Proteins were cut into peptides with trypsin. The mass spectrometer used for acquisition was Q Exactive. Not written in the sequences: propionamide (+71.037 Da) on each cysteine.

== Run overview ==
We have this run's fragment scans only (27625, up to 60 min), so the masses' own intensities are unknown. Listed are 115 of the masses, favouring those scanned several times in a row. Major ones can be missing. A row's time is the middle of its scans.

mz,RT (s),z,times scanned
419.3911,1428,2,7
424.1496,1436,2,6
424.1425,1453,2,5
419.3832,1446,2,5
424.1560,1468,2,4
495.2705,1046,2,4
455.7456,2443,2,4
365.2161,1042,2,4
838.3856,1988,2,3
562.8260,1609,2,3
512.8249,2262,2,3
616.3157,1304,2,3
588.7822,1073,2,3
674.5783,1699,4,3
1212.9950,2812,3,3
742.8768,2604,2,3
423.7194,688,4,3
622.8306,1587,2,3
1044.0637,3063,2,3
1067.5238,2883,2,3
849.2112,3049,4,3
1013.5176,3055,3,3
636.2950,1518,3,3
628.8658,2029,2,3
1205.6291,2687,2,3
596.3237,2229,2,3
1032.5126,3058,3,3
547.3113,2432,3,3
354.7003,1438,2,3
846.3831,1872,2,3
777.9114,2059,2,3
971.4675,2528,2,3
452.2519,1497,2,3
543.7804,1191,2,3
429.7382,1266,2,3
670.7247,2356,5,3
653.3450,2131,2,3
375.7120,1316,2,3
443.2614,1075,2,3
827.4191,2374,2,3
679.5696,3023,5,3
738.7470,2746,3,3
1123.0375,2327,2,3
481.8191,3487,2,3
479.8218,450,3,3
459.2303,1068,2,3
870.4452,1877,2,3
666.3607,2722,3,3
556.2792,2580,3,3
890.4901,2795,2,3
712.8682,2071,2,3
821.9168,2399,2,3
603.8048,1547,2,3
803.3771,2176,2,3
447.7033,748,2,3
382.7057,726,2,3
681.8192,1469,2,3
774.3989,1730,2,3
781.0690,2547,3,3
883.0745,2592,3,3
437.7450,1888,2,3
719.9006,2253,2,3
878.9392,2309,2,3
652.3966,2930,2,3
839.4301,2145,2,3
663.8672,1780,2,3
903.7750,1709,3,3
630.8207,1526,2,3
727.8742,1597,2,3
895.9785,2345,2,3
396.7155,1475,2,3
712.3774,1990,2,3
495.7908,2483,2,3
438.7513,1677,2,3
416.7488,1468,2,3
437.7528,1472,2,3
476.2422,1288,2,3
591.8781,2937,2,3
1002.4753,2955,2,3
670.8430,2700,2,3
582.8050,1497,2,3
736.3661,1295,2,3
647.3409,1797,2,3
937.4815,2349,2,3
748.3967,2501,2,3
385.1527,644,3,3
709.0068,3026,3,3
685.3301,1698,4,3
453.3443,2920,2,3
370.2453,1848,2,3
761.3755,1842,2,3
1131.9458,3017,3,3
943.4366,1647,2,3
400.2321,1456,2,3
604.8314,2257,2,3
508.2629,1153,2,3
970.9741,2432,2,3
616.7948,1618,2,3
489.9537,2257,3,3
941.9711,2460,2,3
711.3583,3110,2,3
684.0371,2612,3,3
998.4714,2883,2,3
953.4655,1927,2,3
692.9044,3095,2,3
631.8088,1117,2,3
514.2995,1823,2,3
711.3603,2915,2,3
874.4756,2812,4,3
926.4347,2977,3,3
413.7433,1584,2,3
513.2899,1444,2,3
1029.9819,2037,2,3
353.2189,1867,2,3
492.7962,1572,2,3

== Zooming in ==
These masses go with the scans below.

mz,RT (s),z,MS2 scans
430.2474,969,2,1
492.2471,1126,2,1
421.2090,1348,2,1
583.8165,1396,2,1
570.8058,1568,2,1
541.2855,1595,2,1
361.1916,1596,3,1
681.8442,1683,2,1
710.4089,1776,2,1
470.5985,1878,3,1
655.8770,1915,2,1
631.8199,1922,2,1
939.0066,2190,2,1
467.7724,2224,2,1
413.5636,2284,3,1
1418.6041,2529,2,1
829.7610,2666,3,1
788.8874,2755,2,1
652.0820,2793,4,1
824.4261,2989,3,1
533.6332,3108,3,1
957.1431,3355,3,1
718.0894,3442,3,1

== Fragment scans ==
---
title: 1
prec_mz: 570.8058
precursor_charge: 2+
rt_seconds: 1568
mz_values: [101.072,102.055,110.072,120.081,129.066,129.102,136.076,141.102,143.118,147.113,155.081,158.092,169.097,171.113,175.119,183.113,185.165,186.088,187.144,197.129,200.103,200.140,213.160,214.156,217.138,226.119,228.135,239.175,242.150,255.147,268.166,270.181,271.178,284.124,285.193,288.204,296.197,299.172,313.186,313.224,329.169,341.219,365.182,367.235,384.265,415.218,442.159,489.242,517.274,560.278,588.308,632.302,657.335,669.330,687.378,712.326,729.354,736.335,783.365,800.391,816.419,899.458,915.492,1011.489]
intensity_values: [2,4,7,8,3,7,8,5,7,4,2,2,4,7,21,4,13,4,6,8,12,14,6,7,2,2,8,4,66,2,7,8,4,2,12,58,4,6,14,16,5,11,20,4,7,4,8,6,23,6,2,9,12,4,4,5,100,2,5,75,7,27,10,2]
Peptide call: AGLVAPDNDLR (0.99)
Peaks accounted for:
| m/z | ion |
|---|---|
| 729.354 | y6 |
| 800.391 | y7 |
| 242.150 | b3 |
| 288.204 | y2 |
| 899.458 | y8 |
| 517.274 | y4 |
| 175.119 | y1 |
| 365.182 | y6²⁺ |
| 313.224 | a4 |
| 185.165 | int(LV-CO) |
| 341.219 | b4 |
| 632.302 | y5 |
| 442.159 | int(PDND) |
| 270.181 | int(GLV) |
| 171.113 | int(GL) |
| 143.118 | int(GL-CO) |
| 268.166 | int(VAP) |
| 214.156 | a3 |
| 213.160 | int(LV) |
| 783.365 | y7-NH3 |
| 141.102 | int(AP-CO) |
| 712.326 | y6-NH3 |
| 271.178 | y2-NH3 |
| 169.097 | int(AP) |
| 129.066 | b2 |
| 158.092 | y1-NH3 |
| 101.072 | a2 |
| 284.124 | int(APD) |

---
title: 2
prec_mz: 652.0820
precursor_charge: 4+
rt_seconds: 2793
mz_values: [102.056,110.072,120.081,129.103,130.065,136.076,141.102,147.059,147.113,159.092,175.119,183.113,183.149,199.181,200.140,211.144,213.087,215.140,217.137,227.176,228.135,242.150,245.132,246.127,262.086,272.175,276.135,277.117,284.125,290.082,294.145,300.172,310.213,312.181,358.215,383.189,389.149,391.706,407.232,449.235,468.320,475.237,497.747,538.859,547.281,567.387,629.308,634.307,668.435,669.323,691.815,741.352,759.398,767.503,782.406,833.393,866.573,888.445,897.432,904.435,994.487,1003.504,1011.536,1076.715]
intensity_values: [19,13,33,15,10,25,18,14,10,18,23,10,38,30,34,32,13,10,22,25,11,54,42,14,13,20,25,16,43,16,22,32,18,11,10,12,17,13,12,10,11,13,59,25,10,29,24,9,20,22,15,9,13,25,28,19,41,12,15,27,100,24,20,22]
Peptide call: IILQLDGEEIVDCVPDIGYHHR (0.99)
Peaks accounted for:
| m/z | ion |
|---|---|
| 994.487 | y8 |
| 497.747 | y8²⁺ |
| 199.181 | a2 |
| 782.406 | y6 |
| 227.176 | b2 |
| 136.076 | imm Y |
| 175.119 | y1 |
| 669.323 | y5 |
| 1011.536 | b9 |
| 102.056 | imm E |
| 389.149 | int(VDC) |
| 691.815 | y11²⁺ |
| 897.432 | y7 |
| 110.072 | imm H |
| 391.706 | y6²⁺ |
| 383.189 | y6-NH3²⁺ |
| 312.181 | y2 |
| 468.320 | b4 |
| 547.281 | y9²⁺ |
| 449.235 | y3 |
| 741.352 | y12²⁺ |
| 634.307 | y10²⁺ |

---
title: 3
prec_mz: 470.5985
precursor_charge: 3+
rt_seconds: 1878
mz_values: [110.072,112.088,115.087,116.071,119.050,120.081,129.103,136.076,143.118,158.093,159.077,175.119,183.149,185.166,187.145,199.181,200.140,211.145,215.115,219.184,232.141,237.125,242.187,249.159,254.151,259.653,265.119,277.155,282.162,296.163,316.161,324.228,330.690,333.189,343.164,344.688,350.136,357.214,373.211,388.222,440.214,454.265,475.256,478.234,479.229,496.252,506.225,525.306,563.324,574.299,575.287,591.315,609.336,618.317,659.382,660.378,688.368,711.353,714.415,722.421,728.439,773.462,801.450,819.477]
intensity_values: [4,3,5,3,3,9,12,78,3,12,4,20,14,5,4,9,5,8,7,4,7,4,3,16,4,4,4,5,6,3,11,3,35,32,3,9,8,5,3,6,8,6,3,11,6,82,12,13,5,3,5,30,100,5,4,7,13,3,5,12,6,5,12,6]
Peptide call: LKDAYPILYTGR (0.98)
Peaks accounted for:
| m/z | ion |
|---|---|
| 609.336 | y5 |
| 496.252 | y4 |
| 136.076 | imm Y |
| 333.189 | y3 |
| 591.315 | b5 |
| 175.119 | y1 |
| 249.159 | int(LY-CO) |
| 183.149 | int(PI-CO) |
| 688.368 | b6 |
| 158.093 | y1-NH3 |
| 722.421 | y6 |
| 801.450 | b7 |
| 316.161 | y3-NH3 |
| 478.234 | int(KDAY) |
| 344.688 | b6²⁺ |
| 350.136 | int(DAY) |
| 211.145 | int(PI) |
| 232.141 | y2 |
| 215.115 | y2-NH3 |
| 479.229 | y4-NH3 |
| 819.477 | y7 |
| 773.462 | a7 |
| 277.155 | int(LY) |
| 357.214 | b3 |
| 563.324 | a5 |
| 159.077 | int(TG) |
| 237.125 | int(YT-CO) |
| 265.119 | int(YT) |
| 242.187 | b2 |
| 324.228 | int(PIL) |
| 296.163 | b5²⁺ |
| 112.088 | imm R-NH3 |

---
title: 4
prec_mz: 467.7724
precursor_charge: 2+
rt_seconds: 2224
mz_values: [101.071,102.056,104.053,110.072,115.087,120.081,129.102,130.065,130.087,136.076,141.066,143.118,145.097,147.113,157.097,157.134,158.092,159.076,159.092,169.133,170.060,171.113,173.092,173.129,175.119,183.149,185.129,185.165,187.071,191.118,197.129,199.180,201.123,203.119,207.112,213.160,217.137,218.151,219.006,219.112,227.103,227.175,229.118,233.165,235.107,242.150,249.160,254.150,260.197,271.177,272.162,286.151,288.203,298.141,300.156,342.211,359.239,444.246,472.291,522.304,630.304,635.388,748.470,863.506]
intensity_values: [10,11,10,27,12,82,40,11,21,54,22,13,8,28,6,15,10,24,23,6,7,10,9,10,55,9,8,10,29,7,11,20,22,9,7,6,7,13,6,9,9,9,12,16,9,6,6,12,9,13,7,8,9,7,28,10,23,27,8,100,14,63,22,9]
Peptide call: ADLLYAIR (0.99)
Peaks accounted for:
| m/z | ion |
|---|---|
| 522.304 | y4 |
| 635.388 | y5 |
| 175.119 | y1 |
| 136.076 | imm Y |
| 187.071 | b2 |
| 300.156 | b3 |
| 159.076 | a2 |
| 359.239 | y3 |
| 748.470 | y6 |
| 201.123 | int(DL-CO) |
| 199.180 | int(LL-CO) |
| 157.134 | int(AI-CO) |
| 271.177 | y2-NH3 |
| 229.118 | int(DL) |
| 158.092 | y1-NH3 |
| 342.211 | y3-NH3 |
| 227.175 | int(LL) |
| 863.506 | y7 |
| 288.203 | y2 |
| 235.107 | int(YA) |
| 185.129 | int(AI) |
| 272.162 | a3 |
| 207.112 | int(YA-CO) |

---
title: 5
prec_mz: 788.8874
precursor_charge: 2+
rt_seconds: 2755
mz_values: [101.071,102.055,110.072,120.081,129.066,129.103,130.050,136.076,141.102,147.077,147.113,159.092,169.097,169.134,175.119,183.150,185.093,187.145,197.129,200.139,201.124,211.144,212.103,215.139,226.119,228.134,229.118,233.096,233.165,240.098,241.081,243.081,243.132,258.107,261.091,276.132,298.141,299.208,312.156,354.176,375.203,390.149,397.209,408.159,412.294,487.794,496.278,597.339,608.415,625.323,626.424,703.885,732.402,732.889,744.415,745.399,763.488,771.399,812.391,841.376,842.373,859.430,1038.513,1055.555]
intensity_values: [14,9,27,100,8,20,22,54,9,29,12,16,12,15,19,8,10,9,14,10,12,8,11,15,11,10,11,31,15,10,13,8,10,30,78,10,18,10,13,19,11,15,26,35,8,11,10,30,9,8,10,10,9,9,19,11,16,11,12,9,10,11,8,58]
Peptide call: no reliable match

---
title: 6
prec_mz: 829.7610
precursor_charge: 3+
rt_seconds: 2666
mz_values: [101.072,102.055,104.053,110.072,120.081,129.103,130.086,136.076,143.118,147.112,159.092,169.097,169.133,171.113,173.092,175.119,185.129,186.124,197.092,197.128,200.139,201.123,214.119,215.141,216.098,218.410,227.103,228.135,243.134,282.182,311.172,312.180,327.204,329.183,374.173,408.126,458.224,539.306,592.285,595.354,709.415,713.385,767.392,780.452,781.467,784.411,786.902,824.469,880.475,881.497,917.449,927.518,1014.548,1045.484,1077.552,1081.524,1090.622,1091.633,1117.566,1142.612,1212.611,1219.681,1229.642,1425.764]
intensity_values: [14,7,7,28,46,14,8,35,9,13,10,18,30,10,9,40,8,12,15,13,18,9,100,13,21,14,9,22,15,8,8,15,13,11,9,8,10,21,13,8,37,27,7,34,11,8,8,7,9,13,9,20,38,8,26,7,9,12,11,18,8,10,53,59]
Peptide call: VNINTLEMM[+15.9949]PVSQSFAGLNIHR (0.85)
Peaks accounted for:
| m/z | ion |
|---|---|
| 214.119 | b2 |
| 1425.764 | y13 |
| 1229.642 | y11 |
| 120.081 | imm F |
| 175.119 | y1 |
| 1014.548 | y9 |
| 709.415 | y6 |
| 780.452 | y7 |
| 169.133 | int(PV-CO) |
| 110.072 | imm H |
| 713.385 | y13²⁺ |
| 228.135 | int(NI) |
| 539.306 | y4 |
| 216.098 | int(NT) |
| 927.518 | y8 |
| 1142.612 | y10 |
| 200.139 | int(NI-CO) |
| 243.134 | int(LE) |
| 312.180 | y2 |
| 197.092 | b2-NH3 |
| 101.072 | imm Q |
| 197.128 | int(PV) |
| 327.204 | b3 |
| 215.141 | int(TL) |
| 186.124 | a2 |
| 329.183 | int(INT) |
| 171.113 | int(GL) |
| 458.224 | int(NTLE) |
| 143.118 | int(GL-CO) |
| 374.173 | int(LEM) |
| 311.172 | int(INT-H2O) |
| 408.126 | int(EMM[+15.9949]) |
| 1212.611 | y11-NH3 |
| 786.902 | y14²⁺ |
| 104.053 | imm M |
| 102.055 | imm E |
| 767.392 | b7-NH3 |

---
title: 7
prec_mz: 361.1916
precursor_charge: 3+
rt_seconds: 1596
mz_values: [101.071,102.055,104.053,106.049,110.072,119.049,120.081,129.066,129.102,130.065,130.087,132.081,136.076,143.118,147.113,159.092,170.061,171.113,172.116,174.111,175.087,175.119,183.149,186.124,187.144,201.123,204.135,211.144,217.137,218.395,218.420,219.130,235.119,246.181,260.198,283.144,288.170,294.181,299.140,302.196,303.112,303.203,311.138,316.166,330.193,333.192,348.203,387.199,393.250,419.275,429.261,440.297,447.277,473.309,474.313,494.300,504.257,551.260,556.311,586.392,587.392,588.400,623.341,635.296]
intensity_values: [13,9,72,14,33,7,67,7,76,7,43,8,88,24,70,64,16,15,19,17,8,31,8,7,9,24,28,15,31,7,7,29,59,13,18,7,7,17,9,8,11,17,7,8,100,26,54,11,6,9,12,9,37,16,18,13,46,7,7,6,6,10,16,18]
Peptide call: HPLVMGNWK (0.99)
Peaks accounted for:
| m/z | ion |
|---|---|
| 330.193 | b3-H2O |
| 129.102 | y1-H2O |
| 104.053 | imm M |
| 147.113 | y1 |
| 159.092 | imm W |
| 235.119 | b2 |
| 348.203 | b3 |
| 504.257 | y4 |
| 130.087 | y1-NH3 |
| 110.072 | imm H |
| 333.192 | y2 |
| 635.296 | y5 |
| 211.144 | int(PL) |
| 429.261 | b4-H2O |
| 303.112 | int(MGN) |
| 316.166 | y2-NH3 |
| 183.149 | int(PL-CO) |

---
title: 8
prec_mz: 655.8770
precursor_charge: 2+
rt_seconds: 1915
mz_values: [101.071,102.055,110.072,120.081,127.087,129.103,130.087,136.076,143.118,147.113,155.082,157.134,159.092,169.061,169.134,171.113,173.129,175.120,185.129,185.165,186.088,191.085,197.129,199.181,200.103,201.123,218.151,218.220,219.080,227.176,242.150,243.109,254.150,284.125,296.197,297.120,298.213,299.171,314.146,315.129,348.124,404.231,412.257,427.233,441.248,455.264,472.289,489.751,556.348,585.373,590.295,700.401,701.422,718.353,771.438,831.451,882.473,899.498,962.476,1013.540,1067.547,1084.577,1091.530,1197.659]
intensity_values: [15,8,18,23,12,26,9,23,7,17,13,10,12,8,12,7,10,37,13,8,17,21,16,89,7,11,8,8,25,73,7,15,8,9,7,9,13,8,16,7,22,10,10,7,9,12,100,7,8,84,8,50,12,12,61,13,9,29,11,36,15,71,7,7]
Peptide call: ILANQADIPSIR (0.99)
Peaks accounted for:
| m/z | ion |
|---|---|
| 472.289 | y4 |
| 199.181 | a2 |
| 585.373 | y5 |
| 227.176 | b2 |
| 1084.577 | y10 |
| 771.438 | y7 |
| 700.401 | y6 |
| 175.120 | y1 |
| 1013.540 | y9 |
| 899.498 | y8 |
| 186.088 | int(AN) |
| 314.146 | int(ANQ) |
| 243.109 | int(NQ) |
| 1067.547 | y10-NH3 |
| 101.071 | imm Q |
| 298.213 | b3 |
| 185.129 | int(LA) |
| 455.264 | y4-NH3 |
| 201.123 | int(SI) |
| 173.129 | int(SI-CO) |
| 412.257 | b4 |
| 157.134 | int(LA-CO) |
| 882.473 | y8-NH3 |
| 441.248 | y8-H2O²⁺ |
| 299.171 | int(LAN) |
| 315.129 | int(QAD) |
| 200.103 | int(QA) |
| 427.233 | int(LANQ) |
| 1197.659 | y11 |

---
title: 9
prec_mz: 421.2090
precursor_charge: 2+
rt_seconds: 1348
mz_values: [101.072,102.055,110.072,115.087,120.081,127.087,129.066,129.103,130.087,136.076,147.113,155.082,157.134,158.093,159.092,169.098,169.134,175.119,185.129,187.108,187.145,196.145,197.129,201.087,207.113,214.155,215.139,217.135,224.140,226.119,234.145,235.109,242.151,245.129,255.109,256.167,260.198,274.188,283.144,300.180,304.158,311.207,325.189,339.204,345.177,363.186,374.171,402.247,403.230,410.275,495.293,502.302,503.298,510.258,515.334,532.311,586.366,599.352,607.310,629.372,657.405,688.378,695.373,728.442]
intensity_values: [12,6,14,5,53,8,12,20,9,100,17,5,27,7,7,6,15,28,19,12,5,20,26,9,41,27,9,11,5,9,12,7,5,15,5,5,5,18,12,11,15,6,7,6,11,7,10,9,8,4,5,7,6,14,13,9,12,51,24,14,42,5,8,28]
Peptide call: YAPFESK (0.80)
Peaks accounted for:
| m/z | ion |
|---|---|
| 136.076 | imm Y |
| 120.081 | imm F |
| 207.113 | a2 |
| 607.310 | y5 |
| 129.103 | y1-H2O |
| 147.113 | y1 |
| 304.158 | y5²⁺ |
| 510.258 | y4 |
| 234.145 | y2 |
| 345.177 | y3-H2O |
| 374.171 | int(PFE) |
| 130.087 | y1-NH3 |
| 363.186 | y3 |
| 235.109 | b2 |
| 102.055 | imm E |

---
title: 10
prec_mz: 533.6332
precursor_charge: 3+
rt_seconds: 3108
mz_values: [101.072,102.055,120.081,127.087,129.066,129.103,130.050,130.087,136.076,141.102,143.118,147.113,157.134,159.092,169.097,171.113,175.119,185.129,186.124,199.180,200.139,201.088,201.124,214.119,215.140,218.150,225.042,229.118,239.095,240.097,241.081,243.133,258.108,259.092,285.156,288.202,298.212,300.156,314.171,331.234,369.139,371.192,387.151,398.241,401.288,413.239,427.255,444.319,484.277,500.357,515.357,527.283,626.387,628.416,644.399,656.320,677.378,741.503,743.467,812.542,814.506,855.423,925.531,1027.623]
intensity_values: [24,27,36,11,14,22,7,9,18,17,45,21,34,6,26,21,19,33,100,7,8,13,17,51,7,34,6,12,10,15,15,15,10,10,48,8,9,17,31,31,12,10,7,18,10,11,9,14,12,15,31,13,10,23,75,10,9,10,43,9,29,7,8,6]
Peptide call: GIESNASQALQVLLR (0.90)
Peaks accounted for:
| m/z | ion |
|---|---|
| 143.118 | a2 |
| 102.055 | imm E |
| 101.072 | imm Q |
| 628.416 | y5 |
| 171.113 | b2 |
| 175.119 | y1 |
| 300.156 | b3 |
| 500.357 | y4 |
| 401.288 | y3 |
| 741.503 | y6 |
| 812.542 | y7 |
| 288.202 | y2 |
| 1027.623 | y9 |
Looks chimeric with: NVALEEQAVEALLAK, charge 3, m/z 533.30; its peaks: y1 147.113, b2 214.119, y2 218.150, b3 285.156, y3 331.234, b4 398.241, y4 444.319, y5 515.357, b5 527.283, y6 644.399, y7 743.467, y8 814.506, b8 855.423

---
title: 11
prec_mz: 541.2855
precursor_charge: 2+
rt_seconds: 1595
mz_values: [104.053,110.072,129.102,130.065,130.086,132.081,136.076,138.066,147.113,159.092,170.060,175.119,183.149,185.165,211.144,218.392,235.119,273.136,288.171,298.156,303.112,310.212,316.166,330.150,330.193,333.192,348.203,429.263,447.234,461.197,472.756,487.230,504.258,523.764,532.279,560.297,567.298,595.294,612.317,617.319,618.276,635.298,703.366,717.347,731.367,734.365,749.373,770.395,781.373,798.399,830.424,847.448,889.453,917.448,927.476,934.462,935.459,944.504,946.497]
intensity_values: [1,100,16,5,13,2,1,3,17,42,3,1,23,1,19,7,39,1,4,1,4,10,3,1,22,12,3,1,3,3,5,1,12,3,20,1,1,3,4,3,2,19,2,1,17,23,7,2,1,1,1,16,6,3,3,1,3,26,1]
The same neutral mass as scan 7, at another charge and at about the same time. The peaks in common include scan 7's b2, b3, y1, y2, y4 and y5.
Peptide call: HPLVMGNWK (0.99)
Peaks accounted for:
| m/z | ion |
|---|---|
| 110.072 | imm H |
| 159.092 | imm W |
| 235.119 | b2 |
| 944.504 | y8 |
| 183.149 | int(PL-CO) |
| 734.365 | y6 |
| 330.193 | b3-H2O |
| 532.279 | p-H2O²⁺ |
| 211.144 | int(PL) |
| 635.298 | y5 |
| 147.113 | y1 |
| 731.367 | b7-H2O |
| 847.448 | y7 |
| 129.102 | y1-H2O |
| 130.086 | y1-NH3 |
| 504.258 | y4 |
| 333.192 | y2 |
| 310.212 | int(PLV) |
| 749.373 | b7 |
| 472.756 | y8²⁺ |
| 303.112 | int(MGN) |
| 612.317 | int(PLVMGN) |
| 316.166 | y2-NH3 |
| 447.234 | y3 |
| 617.319 | b6-H2O |
| 927.476 | y8-NH3 |
| 935.459 | b8 |
| 348.203 | b3 |
| 917.448 | b8-H2O |
| 618.276 | y5-NH3 |
| 487.230 | y4-NH3 |
| 560.297 | b5-H2O |
| 104.053 | imm M |
| 429.263 | b4-H2O |
| 830.424 | y7-NH3 |

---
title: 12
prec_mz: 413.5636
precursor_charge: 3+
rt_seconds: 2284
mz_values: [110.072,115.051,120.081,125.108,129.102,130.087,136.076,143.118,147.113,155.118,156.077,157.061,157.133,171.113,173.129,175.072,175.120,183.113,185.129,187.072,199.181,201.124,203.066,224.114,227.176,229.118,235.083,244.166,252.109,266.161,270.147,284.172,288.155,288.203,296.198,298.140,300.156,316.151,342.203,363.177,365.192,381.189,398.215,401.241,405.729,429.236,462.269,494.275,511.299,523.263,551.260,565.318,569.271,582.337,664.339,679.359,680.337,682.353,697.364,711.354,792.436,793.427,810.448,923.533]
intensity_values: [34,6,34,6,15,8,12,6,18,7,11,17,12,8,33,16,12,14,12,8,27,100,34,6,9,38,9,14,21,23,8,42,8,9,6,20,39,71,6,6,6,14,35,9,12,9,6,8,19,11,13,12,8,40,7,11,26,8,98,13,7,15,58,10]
Peptide call: LSDLLDALNHK (0.99)
Peaks accounted for:
| m/z | ion |
|---|---|
| 201.124 | b2 |
| 697.364 | y6 |
| 316.151 | b3 |
| 810.448 | y7 |
| 284.172 | y2 |
| 582.337 | y5 |
| 300.156 | int(LDA) |
| 229.118 | int(DL) |
| 398.215 | y3 |
| 203.066 | int(SD) |
| 110.072 | imm H |
| 173.129 | a2 |
| 199.181 | int(LL-CO) |
| 680.337 | y6-NH3 |
| 266.161 | y2-H2O |
| 252.109 | int(NH) |
| 298.140 | b3-H2O |
| 511.299 | y4 |
| 147.113 | y1 |
| 175.072 | int(SD-CO) |
| 793.427 | y7-NH3 |
| 129.102 | y1-H2O |
| 381.189 | y3-NH3 |
| 183.113 | b2-H2O |
| 405.729 | y7²⁺ |
| 185.129 | int(AL) |
| 157.133 | int(AL-CO) |
| 679.359 | y6-H2O |
| 923.533 | y8 |
| 401.241 | a4 |
| 227.176 | int(LL) |
| 429.236 | b4 |
| 494.275 | y4-NH3 |
| 130.087 | y1-NH3 |
| 288.155 | a3 |
| 187.072 | int(DA) |
| 792.436 | y7-H2O |
| 365.192 | int(LNH) |
| 462.269 | y8²⁺ |
| 342.203 | int(DLL) |
| 224.114 | int(NH-CO) |

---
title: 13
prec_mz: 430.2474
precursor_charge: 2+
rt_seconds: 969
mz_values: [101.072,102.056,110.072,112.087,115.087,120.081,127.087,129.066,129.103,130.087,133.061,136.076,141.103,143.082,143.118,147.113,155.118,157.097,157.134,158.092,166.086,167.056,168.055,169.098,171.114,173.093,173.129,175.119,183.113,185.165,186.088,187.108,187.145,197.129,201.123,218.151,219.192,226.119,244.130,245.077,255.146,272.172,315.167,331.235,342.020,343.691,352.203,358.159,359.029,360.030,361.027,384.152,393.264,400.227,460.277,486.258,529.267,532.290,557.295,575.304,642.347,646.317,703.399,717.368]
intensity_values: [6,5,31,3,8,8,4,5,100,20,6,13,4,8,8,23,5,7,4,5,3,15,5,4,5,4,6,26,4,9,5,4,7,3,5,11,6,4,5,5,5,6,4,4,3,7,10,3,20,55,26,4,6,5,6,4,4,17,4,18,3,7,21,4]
Peptide call: GVKDELAK (0.99)
Peaks accounted for:
| m/z | ion |
|---|---|
| 129.103 | a2 |
| 147.113 | y1 |
| 703.399 | y6 |
| 130.087 | y1-NH3 |
| 575.304 | y5 |
| 218.151 | y2 |
| 352.203 | y6²⁺ |
| 343.691 | y6-NH3²⁺ |
| 157.097 | b2 |
| 460.277 | y4 |
| 102.056 | imm E |
| 201.123 | y2-NH3 |
| 557.295 | y5-H2O |
| 486.258 | int(KDEL) |
| 331.235 | y3 |
| 529.267 | b5 |
| 642.347 | b6 |
| 358.159 | int(DEL) |

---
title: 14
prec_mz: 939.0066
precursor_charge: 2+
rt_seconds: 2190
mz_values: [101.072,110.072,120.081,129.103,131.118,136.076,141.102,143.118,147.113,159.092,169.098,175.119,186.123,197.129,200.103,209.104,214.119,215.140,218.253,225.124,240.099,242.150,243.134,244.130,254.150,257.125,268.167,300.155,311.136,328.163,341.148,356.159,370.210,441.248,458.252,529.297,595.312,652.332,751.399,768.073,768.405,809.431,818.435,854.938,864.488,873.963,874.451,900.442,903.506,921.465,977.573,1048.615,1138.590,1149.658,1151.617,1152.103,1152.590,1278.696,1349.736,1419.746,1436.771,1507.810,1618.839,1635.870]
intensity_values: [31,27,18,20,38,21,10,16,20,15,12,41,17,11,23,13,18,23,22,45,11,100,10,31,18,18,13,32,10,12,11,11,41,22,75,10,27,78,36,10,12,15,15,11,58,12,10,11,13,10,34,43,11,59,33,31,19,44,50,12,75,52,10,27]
Peptide call: LQQASAETAILVGHPWR (0.99)
Peaks accounted for:
| m/z | ion |
|---|---|
| 242.150 | b2 |
| 652.332 | y5 |
| 458.252 | y3 |
| 1436.771 | y13 |
| 1149.658 | y10 |
| 864.488 | y7 |
| 1507.810 | y14 |
| 1349.736 | y12 |
| 225.124 | b2-NH3 |
| 1278.696 | y11 |
| 1048.615 | y9 |
| 370.210 | b3 |
| 175.119 | y1 |
| 751.399 | y6 |
| 977.573 | y8 |
| 101.072 | imm Q |
| 110.072 | imm H |
| 1635.870 | y15 |
| 595.312 | y4 |
| 200.103 | int(QA) |
| 441.248 | b4 |
| 257.125 | int(QQ) |
| 818.435 | y15²⁺ |
| 159.092 | imm W |
| 809.431 | y15-H2O²⁺ |
| 873.963 | y16-NH3²⁺ |
| 328.163 | int(QQA) |
| 900.442 | b9 |
| 1618.839 | y15-NH3 |

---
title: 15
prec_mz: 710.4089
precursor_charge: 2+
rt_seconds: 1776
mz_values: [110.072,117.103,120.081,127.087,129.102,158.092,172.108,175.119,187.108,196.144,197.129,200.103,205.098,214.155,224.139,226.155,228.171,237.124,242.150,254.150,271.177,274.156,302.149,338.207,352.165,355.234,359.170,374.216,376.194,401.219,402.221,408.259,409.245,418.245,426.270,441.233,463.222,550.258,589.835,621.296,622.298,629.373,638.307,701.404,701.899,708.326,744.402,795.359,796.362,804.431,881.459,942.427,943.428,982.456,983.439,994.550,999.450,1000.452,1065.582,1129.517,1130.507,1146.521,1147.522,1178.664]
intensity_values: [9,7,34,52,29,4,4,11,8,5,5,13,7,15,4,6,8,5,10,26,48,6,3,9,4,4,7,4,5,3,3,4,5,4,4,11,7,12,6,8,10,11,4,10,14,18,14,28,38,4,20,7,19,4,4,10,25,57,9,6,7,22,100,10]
Peptide call: QILALHDAALAQR (0.99)
Peaks accounted for:
| m/z | ion |
|---|---|
| 881.459 | y8 |
| 214.155 | a2 |
| 701.899 | p-NH3²⁺ |
| 744.402 | y7 |
| 629.373 | y6 |
| 441.233 | y8²⁺ |
| 175.119 | y1 |
| 701.404 | p-H2O²⁺ |
| 994.550 | y9 |
| 242.150 | b2 |
| 1178.664 | y11 |
| 1065.582 | y10 |
| 338.207 | b3-NH3 |
| 110.072 | imm H |
| 589.835 | y11²⁺ |
| 409.245 | b4-NH3 |
| 426.270 | b4 |
| 224.139 | b2-H2O |
| 158.092 | y1-NH3 |
| 408.259 | b4-H2O |
| 355.234 | b3 |
| 374.216 | y3 |

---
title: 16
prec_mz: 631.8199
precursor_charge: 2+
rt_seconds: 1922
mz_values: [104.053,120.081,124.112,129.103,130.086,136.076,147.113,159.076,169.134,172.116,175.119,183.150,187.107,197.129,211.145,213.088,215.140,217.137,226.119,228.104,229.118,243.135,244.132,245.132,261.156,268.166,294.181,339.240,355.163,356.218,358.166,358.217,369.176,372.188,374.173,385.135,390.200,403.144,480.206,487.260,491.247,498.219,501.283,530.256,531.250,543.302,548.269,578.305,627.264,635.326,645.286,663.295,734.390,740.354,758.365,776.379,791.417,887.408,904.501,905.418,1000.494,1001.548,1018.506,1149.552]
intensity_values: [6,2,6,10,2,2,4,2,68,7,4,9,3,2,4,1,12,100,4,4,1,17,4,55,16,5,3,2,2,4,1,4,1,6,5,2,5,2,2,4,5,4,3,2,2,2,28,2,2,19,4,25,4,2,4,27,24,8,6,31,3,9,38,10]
Peptide call: IMIELDGTENK (0.99)
Peaks accounted for:
| m/z | ion |
|---|---|
| 217.137 | a2 |
| 245.132 | b2 |
| 1018.506 | y9 |
| 905.418 | y8 |
| 548.269 | y5 |
| 776.379 | y7 |
| 663.295 | y6 |
| 243.135 | int(IE) |
| 261.156 | y2 |
| 215.140 | int(IE-CO) |
| 1149.552 | y10 |
| 129.103 | y1-H2O |
| 887.408 | y8-H2O |
| 372.188 | y3-H2O |
| 104.053 | imm M |
| 374.173 | int(MIE) |
| 390.200 | y3 |
| 491.247 | y4 |
| 358.217 | b3 |
| 147.113 | y1 |
| 645.286 | y6-H2O |
| 356.218 | int(IEL) |
| 244.132 | y2-NH3 |
| 758.365 | y7-H2O |
| 487.260 | b4 |
| 1000.494 | y9-H2O |
| 530.256 | y5-H2O |
| 403.144 | int(DGTE) |
| 130.086 | y1-NH3 |
| 229.118 | int(LD) |
Looks chimeric with: ASTPLGVGGFGAAR, charge 2, m/z 630.84; its peaks: b2 159.076, y1 175.119, y6 578.305, y7 635.326, y9 791.417, y10 904.501, y11 1001.548

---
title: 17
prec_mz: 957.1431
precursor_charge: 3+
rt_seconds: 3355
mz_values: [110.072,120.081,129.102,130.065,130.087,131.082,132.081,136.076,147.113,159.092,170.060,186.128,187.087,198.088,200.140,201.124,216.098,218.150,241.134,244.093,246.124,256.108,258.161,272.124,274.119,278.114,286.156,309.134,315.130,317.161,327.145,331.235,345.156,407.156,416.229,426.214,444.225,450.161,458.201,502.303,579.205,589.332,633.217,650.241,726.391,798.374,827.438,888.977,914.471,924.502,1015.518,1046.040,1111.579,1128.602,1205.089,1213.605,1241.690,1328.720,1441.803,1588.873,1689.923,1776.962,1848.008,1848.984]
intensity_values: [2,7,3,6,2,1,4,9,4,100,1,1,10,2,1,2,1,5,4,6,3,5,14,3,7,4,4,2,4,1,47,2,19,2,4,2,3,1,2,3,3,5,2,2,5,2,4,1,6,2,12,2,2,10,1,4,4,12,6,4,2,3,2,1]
Peptide call: ASWVGDYNEASTFLSLLTSTHSGNIAK (0.99)
Peaks accounted for:
| m/z | ion |
|---|---|
| 159.092 | imm W |
| 327.145 | b3-H2O |
| 345.156 | b3 |
| 258.161 | int(WV-CO) |
| 1015.518 | y10 |
| 1328.720 | y13 |
| 1128.602 | y11 |
| 136.076 | imm Y |
| 120.081 | imm F |
| 274.119 | int(SW) |
| 244.093 | int(NE) |
| 1441.803 | y14 |
| 914.471 | y9 |
| 589.332 | y6 |
| 218.150 | y2 |
| 726.391 | y7 |
| 256.108 | int(SW-H2O) |
| 1241.690 | y12 |
| 315.130 | int(NEA) |
| 416.229 | a4 |
| 278.114 | int(YN) |
| 286.156 | int(WV) |
| 1213.605 | y23²⁺ |
| 147.113 | y1 |
| 827.438 | y8 |
| 1588.873 | y15 |
| 129.102 | y1-H2O |
| 444.225 | b4 |
| 246.124 | int(SW-CO) |
| 502.303 | y5 |
| 272.124 | int(VGD) |
| 1776.962 | y17 |
| 110.072 | imm H |
| 1689.923 | y16 |
| 130.087 | y1-NH3 |
| 201.124 | y2-NH3 |
| 426.214 | b4-H2O |
| 924.502 | y18²⁺ |
| 407.156 | int(YNE) |
| 1046.040 | y20²⁺ |
| 1111.579 | y11-NH3 |
| 458.201 | int(WVGD) |
| 331.235 | y3 |
| 317.161 | a3 |
| 216.098 | int(NE-CO) |
| 450.161 | int(GDYN) |
| 888.977 | y17²⁺ |
| 200.140 | y2-H2O |
| 1205.089 | y23-NH3²⁺ |
| 131.082 | a2 |

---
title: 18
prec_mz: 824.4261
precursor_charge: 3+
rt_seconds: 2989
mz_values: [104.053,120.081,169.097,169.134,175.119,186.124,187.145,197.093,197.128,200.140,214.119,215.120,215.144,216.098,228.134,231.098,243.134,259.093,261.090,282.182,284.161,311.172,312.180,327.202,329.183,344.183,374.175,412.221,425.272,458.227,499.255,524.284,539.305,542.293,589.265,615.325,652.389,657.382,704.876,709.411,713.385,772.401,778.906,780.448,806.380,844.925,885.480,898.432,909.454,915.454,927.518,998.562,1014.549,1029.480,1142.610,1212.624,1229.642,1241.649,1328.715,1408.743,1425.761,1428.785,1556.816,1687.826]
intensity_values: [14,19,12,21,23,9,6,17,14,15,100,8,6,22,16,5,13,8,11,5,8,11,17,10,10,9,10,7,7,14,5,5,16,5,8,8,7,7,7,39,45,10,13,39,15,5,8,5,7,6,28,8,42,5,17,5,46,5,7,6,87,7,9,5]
Against scan 6, this peptide measures about 16.00 Da lighter. Recurring here: that scan's y6, y7, y8, y9, y10, y11, y13 and y13²⁺. Shifted by that mass, divided by the ion's charge: that scan's y14²⁺ to 778.906.
Peptide call: VNINTLEMMPVSQSFAGLNIHR (0.99)
Peaks accounted for:
| m/z | ion |
|---|---|
| 214.119 | b2 |
| 1425.761 | y13 |
| 1229.642 | y11 |
| 713.385 | y13²⁺ |
| 1014.549 | y9 |
| 709.411 | y6 |
| 780.448 | y7 |
| 927.518 | y8 |
| 175.119 | y1 |
| 216.098 | int(NT) |
| 169.134 | int(PV-CO) |
| 120.081 | imm F |
| 312.180 | y2 |
| 197.093 | b2-NH3 |
| 1142.610 | y10 |
| 539.305 | y4 |
| 228.134 | int(NI) |
| 200.140 | int(NI-CO) |
| 458.227 | int(NTLE) |
| 197.128 | int(PV) |
| 104.053 | imm M |
| 243.134 | int(LE) |
| 778.906 | y14²⁺ |
| 261.090 | int(EM) |
| 311.172 | int(INT-H2O) |
| 327.202 | b3 |
| 329.183 | int(INT) |
| 374.175 | int(LEM) |
| 344.183 | int(TLE) |
| 1556.816 | y14 |
| 186.124 | a2 |
| 215.120 | b2 M+1 |
| 615.325 | y11²⁺ |
| 284.161 | int(PVS) |
| 1328.715 | y12 |
| 652.389 | y5 |
| 704.876 | y13-NH3²⁺ |
| 412.221 | int(PVSQ) |
| 1408.743 | y13-NH3 |
| 915.454 | b8 |
| 1212.624 | y11-NH3 |
| 1029.480 | b9-NH3 |
| 898.432 | b8-NH3 |
| 499.255 | int(PVSQS) |
| 524.284 | b5-H2O |
| 542.293 | b5 |
Looks chimeric with: EEFGGELIDGGPWLK, charge 2, m/z 823.91; its peaks: b2 259.093, y7 772.401, y8 885.480, y9 998.562, y12 1241.649

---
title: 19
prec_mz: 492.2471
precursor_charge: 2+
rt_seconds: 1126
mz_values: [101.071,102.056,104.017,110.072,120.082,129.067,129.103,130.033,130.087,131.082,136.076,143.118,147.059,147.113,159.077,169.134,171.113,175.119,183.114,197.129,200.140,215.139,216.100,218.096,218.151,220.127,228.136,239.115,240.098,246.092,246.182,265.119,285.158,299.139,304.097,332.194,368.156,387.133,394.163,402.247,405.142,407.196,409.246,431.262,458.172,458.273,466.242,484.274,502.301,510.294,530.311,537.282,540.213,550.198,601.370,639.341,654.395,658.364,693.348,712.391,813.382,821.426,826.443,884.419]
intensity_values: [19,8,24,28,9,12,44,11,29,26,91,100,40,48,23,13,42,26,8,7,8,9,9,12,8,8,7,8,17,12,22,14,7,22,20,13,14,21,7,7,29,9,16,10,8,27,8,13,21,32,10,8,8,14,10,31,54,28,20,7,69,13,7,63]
Peptide call: VACETYVK (0.99)
Peaks accounted for:
| m/z | ion |
|---|---|
| 143.118 | a2 |
| 136.076 | imm Y |
| 813.382 | y6 |
| 884.419 | y7 |
| 147.113 | y1 |
| 129.103 | y1-H2O |
| 171.113 | b2 |
| 510.294 | y4 |
| 639.341 | y5 |
| 130.087 | y1-NH3 |
| 405.142 | int(CET) |
| 246.182 | y2 |
| 387.133 | int(CET-H2O) |
| 304.097 | int(CE) |
| 409.246 | y3 |
| 265.119 | int(TY) |
| 218.096 | int(AC-CO) |
| 246.092 | int(AC) |
| 407.196 | y6²⁺ |
| 102.056 | imm E |
| 394.163 | int(ETY) |

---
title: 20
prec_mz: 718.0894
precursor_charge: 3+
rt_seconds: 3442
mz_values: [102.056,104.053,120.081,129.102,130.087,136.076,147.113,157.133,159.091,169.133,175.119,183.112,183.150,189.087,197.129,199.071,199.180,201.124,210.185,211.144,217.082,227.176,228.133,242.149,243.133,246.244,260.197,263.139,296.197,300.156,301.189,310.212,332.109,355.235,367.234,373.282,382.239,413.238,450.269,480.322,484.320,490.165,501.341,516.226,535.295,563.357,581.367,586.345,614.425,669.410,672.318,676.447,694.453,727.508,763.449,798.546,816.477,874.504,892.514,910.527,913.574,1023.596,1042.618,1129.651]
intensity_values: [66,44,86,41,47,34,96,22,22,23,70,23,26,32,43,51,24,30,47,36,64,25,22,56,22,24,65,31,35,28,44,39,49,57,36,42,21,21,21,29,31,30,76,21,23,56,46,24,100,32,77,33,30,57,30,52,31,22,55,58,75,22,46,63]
Peptide call: LPVVATLSELSEDALIQILK (0.99)
Peaks accounted for:
| m/z | ion |
|---|---|
| 614.425 | y5 |
| 147.113 | y1 |
| 501.341 | y4 |
| 913.574 | y8 |
| 102.056 | imm E |
| 260.197 | y2 |
| 217.082 | int(SE) |
| 1129.651 | y10 |
| 910.527 | b9 |
| 727.508 | y6 |
| 355.235 | int(LIQ) |
| 563.357 | b6-H2O |
| 242.149 | int(IQ) |
| 892.514 | b9-H2O |
| 798.546 | y7 |
| 199.071 | int(SE-H2O) |
| 332.109 | int(SED) |
| 130.087 | y1-NH3 |
| 1042.618 | y9 |
| 581.367 | b6 |
| 197.129 | int(PV) |
| 373.282 | y3 |
| 129.102 | y1-H2O |
| 310.212 | b3 |
| 211.144 | b2 |
| 367.234 | int(PVVA) |
| 296.197 | int(PVV) |
| 676.447 | b7-H2O |
| 189.087 | int(SE-CO) |
| 484.320 | y4-NH3 |
| 201.124 | int(LS) |
| 694.453 | b7 |
| 480.322 | b5 |
| 300.156 | int(DAL) |
| 183.150 | a2 |
| 227.176 | int(LI) |
| 199.180 | int(LI-CO) |
| 183.112 | int(LS-H2O) |
| 169.133 | int(PV-CO) |
| 243.133 | int(EL) |
| 413.238 | int(DALI) |

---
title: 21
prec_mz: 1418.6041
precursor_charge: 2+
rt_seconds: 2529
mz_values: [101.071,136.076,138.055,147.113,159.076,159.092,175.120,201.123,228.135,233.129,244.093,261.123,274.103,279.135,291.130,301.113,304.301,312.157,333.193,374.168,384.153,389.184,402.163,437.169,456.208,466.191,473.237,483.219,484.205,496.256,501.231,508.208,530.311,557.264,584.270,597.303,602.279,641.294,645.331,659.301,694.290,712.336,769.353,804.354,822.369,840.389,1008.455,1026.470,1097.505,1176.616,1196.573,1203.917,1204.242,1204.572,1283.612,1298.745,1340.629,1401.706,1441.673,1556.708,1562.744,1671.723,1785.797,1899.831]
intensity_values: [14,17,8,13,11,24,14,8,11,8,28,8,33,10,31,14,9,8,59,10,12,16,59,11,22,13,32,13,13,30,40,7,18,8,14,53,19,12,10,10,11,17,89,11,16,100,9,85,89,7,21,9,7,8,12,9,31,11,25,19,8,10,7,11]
Peptide call: TGDQVTGYDNNDDTGSVAWAGDTYWK (0.99)
Peaks accounted for:
| m/z | ion |
|---|---|
| 840.389 | y7 |
| 769.353 | y6 |
| 1097.505 | y9 |
| 1026.470 | y8 |
| 333.193 | y2 |
| 402.163 | b4 |
| 597.303 | y4 |
| 501.231 | b5 |
| 274.103 | b3 |
| 473.237 | a5 |
| 1340.629 | y12 |
| 496.256 | y3 |
| 244.093 | int(DQ) |
| 1441.673 | y13 |
| 159.092 | imm W |
| 1196.573 | y10 |
| 1556.708 | y14 |
| 602.279 | b6 |
| 712.336 | y5 |
| 136.076 | imm Y |
| 822.369 | b8 |
| 584.270 | b6-H2O |
| 301.113 | int(GDQ) |
| 101.071 | imm Q |
| 484.205 | b5-NH3 |
| 147.113 | y1 |
| 483.219 | b5-H2O |
| 1283.612 | y11 |
| 641.294 | b7-H2O |
| 384.153 | b4-H2O |
| 1899.831 | y17 |
| 804.354 | b8-H2O |
| 159.076 | b2 |
| 228.135 | int(QV) |
| 437.169 | int(TGYD) |
| 659.301 | b7 |
| 1671.723 | y15 |
| 374.168 | a4 |
| 1008.455 | y8-H2O |
| 201.123 | int(VT) |

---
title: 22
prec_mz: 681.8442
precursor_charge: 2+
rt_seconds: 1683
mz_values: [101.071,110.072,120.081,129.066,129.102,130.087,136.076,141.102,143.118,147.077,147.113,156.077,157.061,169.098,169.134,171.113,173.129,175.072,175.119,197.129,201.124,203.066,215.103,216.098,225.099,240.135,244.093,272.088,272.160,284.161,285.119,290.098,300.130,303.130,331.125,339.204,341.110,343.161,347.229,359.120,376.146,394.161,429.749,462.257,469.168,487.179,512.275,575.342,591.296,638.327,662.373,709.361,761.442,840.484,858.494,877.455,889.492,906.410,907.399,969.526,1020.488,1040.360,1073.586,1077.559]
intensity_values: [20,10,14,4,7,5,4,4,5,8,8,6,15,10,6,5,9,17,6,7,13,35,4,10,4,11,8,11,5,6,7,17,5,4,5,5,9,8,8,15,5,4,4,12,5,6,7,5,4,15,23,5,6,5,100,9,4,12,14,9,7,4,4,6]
Peptide call: SDSSQPVSIDSLK (0.99)
Peaks accounted for:
| m/z | ion |
|---|---|
| 858.494 | y8 |
| 203.066 | b2 |
| 662.373 | y6 |
| 101.071 | imm Q |
| 175.072 | a2 |
| 290.098 | b3 |
| 638.327 | y12²⁺ |
| 359.120 | b4-H2O |
| 201.124 | int(SI) |
| 462.257 | y4 |
| 272.088 | b3-H2O |
| 216.098 | int(SQ) |
| 173.129 | int(SI-CO) |
| 969.526 | y9-NH3 |
| 347.229 | y3 |
| 147.113 | y1 |
| 512.275 | int(PVSID) |
| 285.119 | int(SSQ-H2O) |
| 129.102 | y1-H2O |
| 197.129 | int(PV) |
| 761.442 | y7 |
| 487.179 | b5-H2O |
| 284.161 | int(PVS) |
| 169.134 | int(PV-CO) |
| 575.342 | y5 |
| 840.484 | y8-H2O |
| 130.087 | y1-NH3 |
| 303.130 | int(SSQ) |
| 1073.586 | y10 |
| 429.749 | y8²⁺ |

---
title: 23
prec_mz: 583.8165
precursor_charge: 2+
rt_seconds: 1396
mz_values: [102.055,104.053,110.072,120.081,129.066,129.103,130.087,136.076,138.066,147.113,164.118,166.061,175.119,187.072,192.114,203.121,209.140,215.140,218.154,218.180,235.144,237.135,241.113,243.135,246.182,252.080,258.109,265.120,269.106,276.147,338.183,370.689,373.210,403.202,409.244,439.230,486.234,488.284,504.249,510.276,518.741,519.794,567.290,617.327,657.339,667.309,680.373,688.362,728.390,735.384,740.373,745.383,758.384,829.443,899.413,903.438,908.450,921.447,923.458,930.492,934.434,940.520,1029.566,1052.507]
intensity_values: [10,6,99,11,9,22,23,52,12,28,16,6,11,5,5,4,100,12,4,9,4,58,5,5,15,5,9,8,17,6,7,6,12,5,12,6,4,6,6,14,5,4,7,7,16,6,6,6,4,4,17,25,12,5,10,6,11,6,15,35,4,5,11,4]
Peptide call: HVTTAFTYVK (0.99)
Peaks accounted for:
| m/z | ion |
|---|---|
| 209.140 | a2 |
| 110.072 | imm H |
| 237.135 | b2 |
| 136.076 | imm Y |
| 930.492 | y8 |
| 147.113 | y1 |
| 130.087 | y1-NH3 |
| 129.103 | y1-H2O |
| 740.373 | b7-H2O |
| 657.339 | b6 |
| 246.182 | y2 |
| 373.210 | int(VTTA) |
| 409.244 | y3 |
| 758.384 | b7 |
| 120.081 | imm F |
| 1029.566 | y9 |
| 265.120 | int(TY) |
| 338.183 | b3 |
| 439.230 | b4 |
| 370.689 | b7-H2O²⁺ |
| 903.438 | b8-H2O |
| 921.447 | b8 |
| 829.443 | y7 |

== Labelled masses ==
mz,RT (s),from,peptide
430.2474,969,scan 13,GVKDELAK
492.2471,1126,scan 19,VACETYVK
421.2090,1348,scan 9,YAPFESK (uncertain)
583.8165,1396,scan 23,HVTTAFTYVK
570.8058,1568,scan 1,AGLVAPDNDLR
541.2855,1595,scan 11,HPLVMGNWK
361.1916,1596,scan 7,HPLVMGNWK
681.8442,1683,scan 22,SDSSQPVSIDSLK
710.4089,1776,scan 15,QILALHDAALAQR
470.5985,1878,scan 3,LKDAYPILYTGR
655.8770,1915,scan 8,ILANQADIPSIR
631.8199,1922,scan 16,IMIELDGTENK
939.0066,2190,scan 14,LQQASAETAILVGHPWR
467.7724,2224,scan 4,ADLLYAIR
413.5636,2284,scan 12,LSDLLDALNHK
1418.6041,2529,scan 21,TGDQVTGYDNNDDTGSVAWAGDTYWK
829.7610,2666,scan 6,VNINTLEMM[+15.9949]PVSQSFAGLNIHR
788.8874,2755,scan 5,unassigned
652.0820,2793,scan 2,IILQLDGEEIVDCVPDIGYHHR
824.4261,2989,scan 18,VNINTLEMMPVSQSFAGLNIHR
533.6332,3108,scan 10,GIESNASQALQVLLR
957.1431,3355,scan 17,ASWVGDYNEASTFLSLLTSTHSGNIAK
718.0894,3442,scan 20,LPVVATLSELSEDALIQILK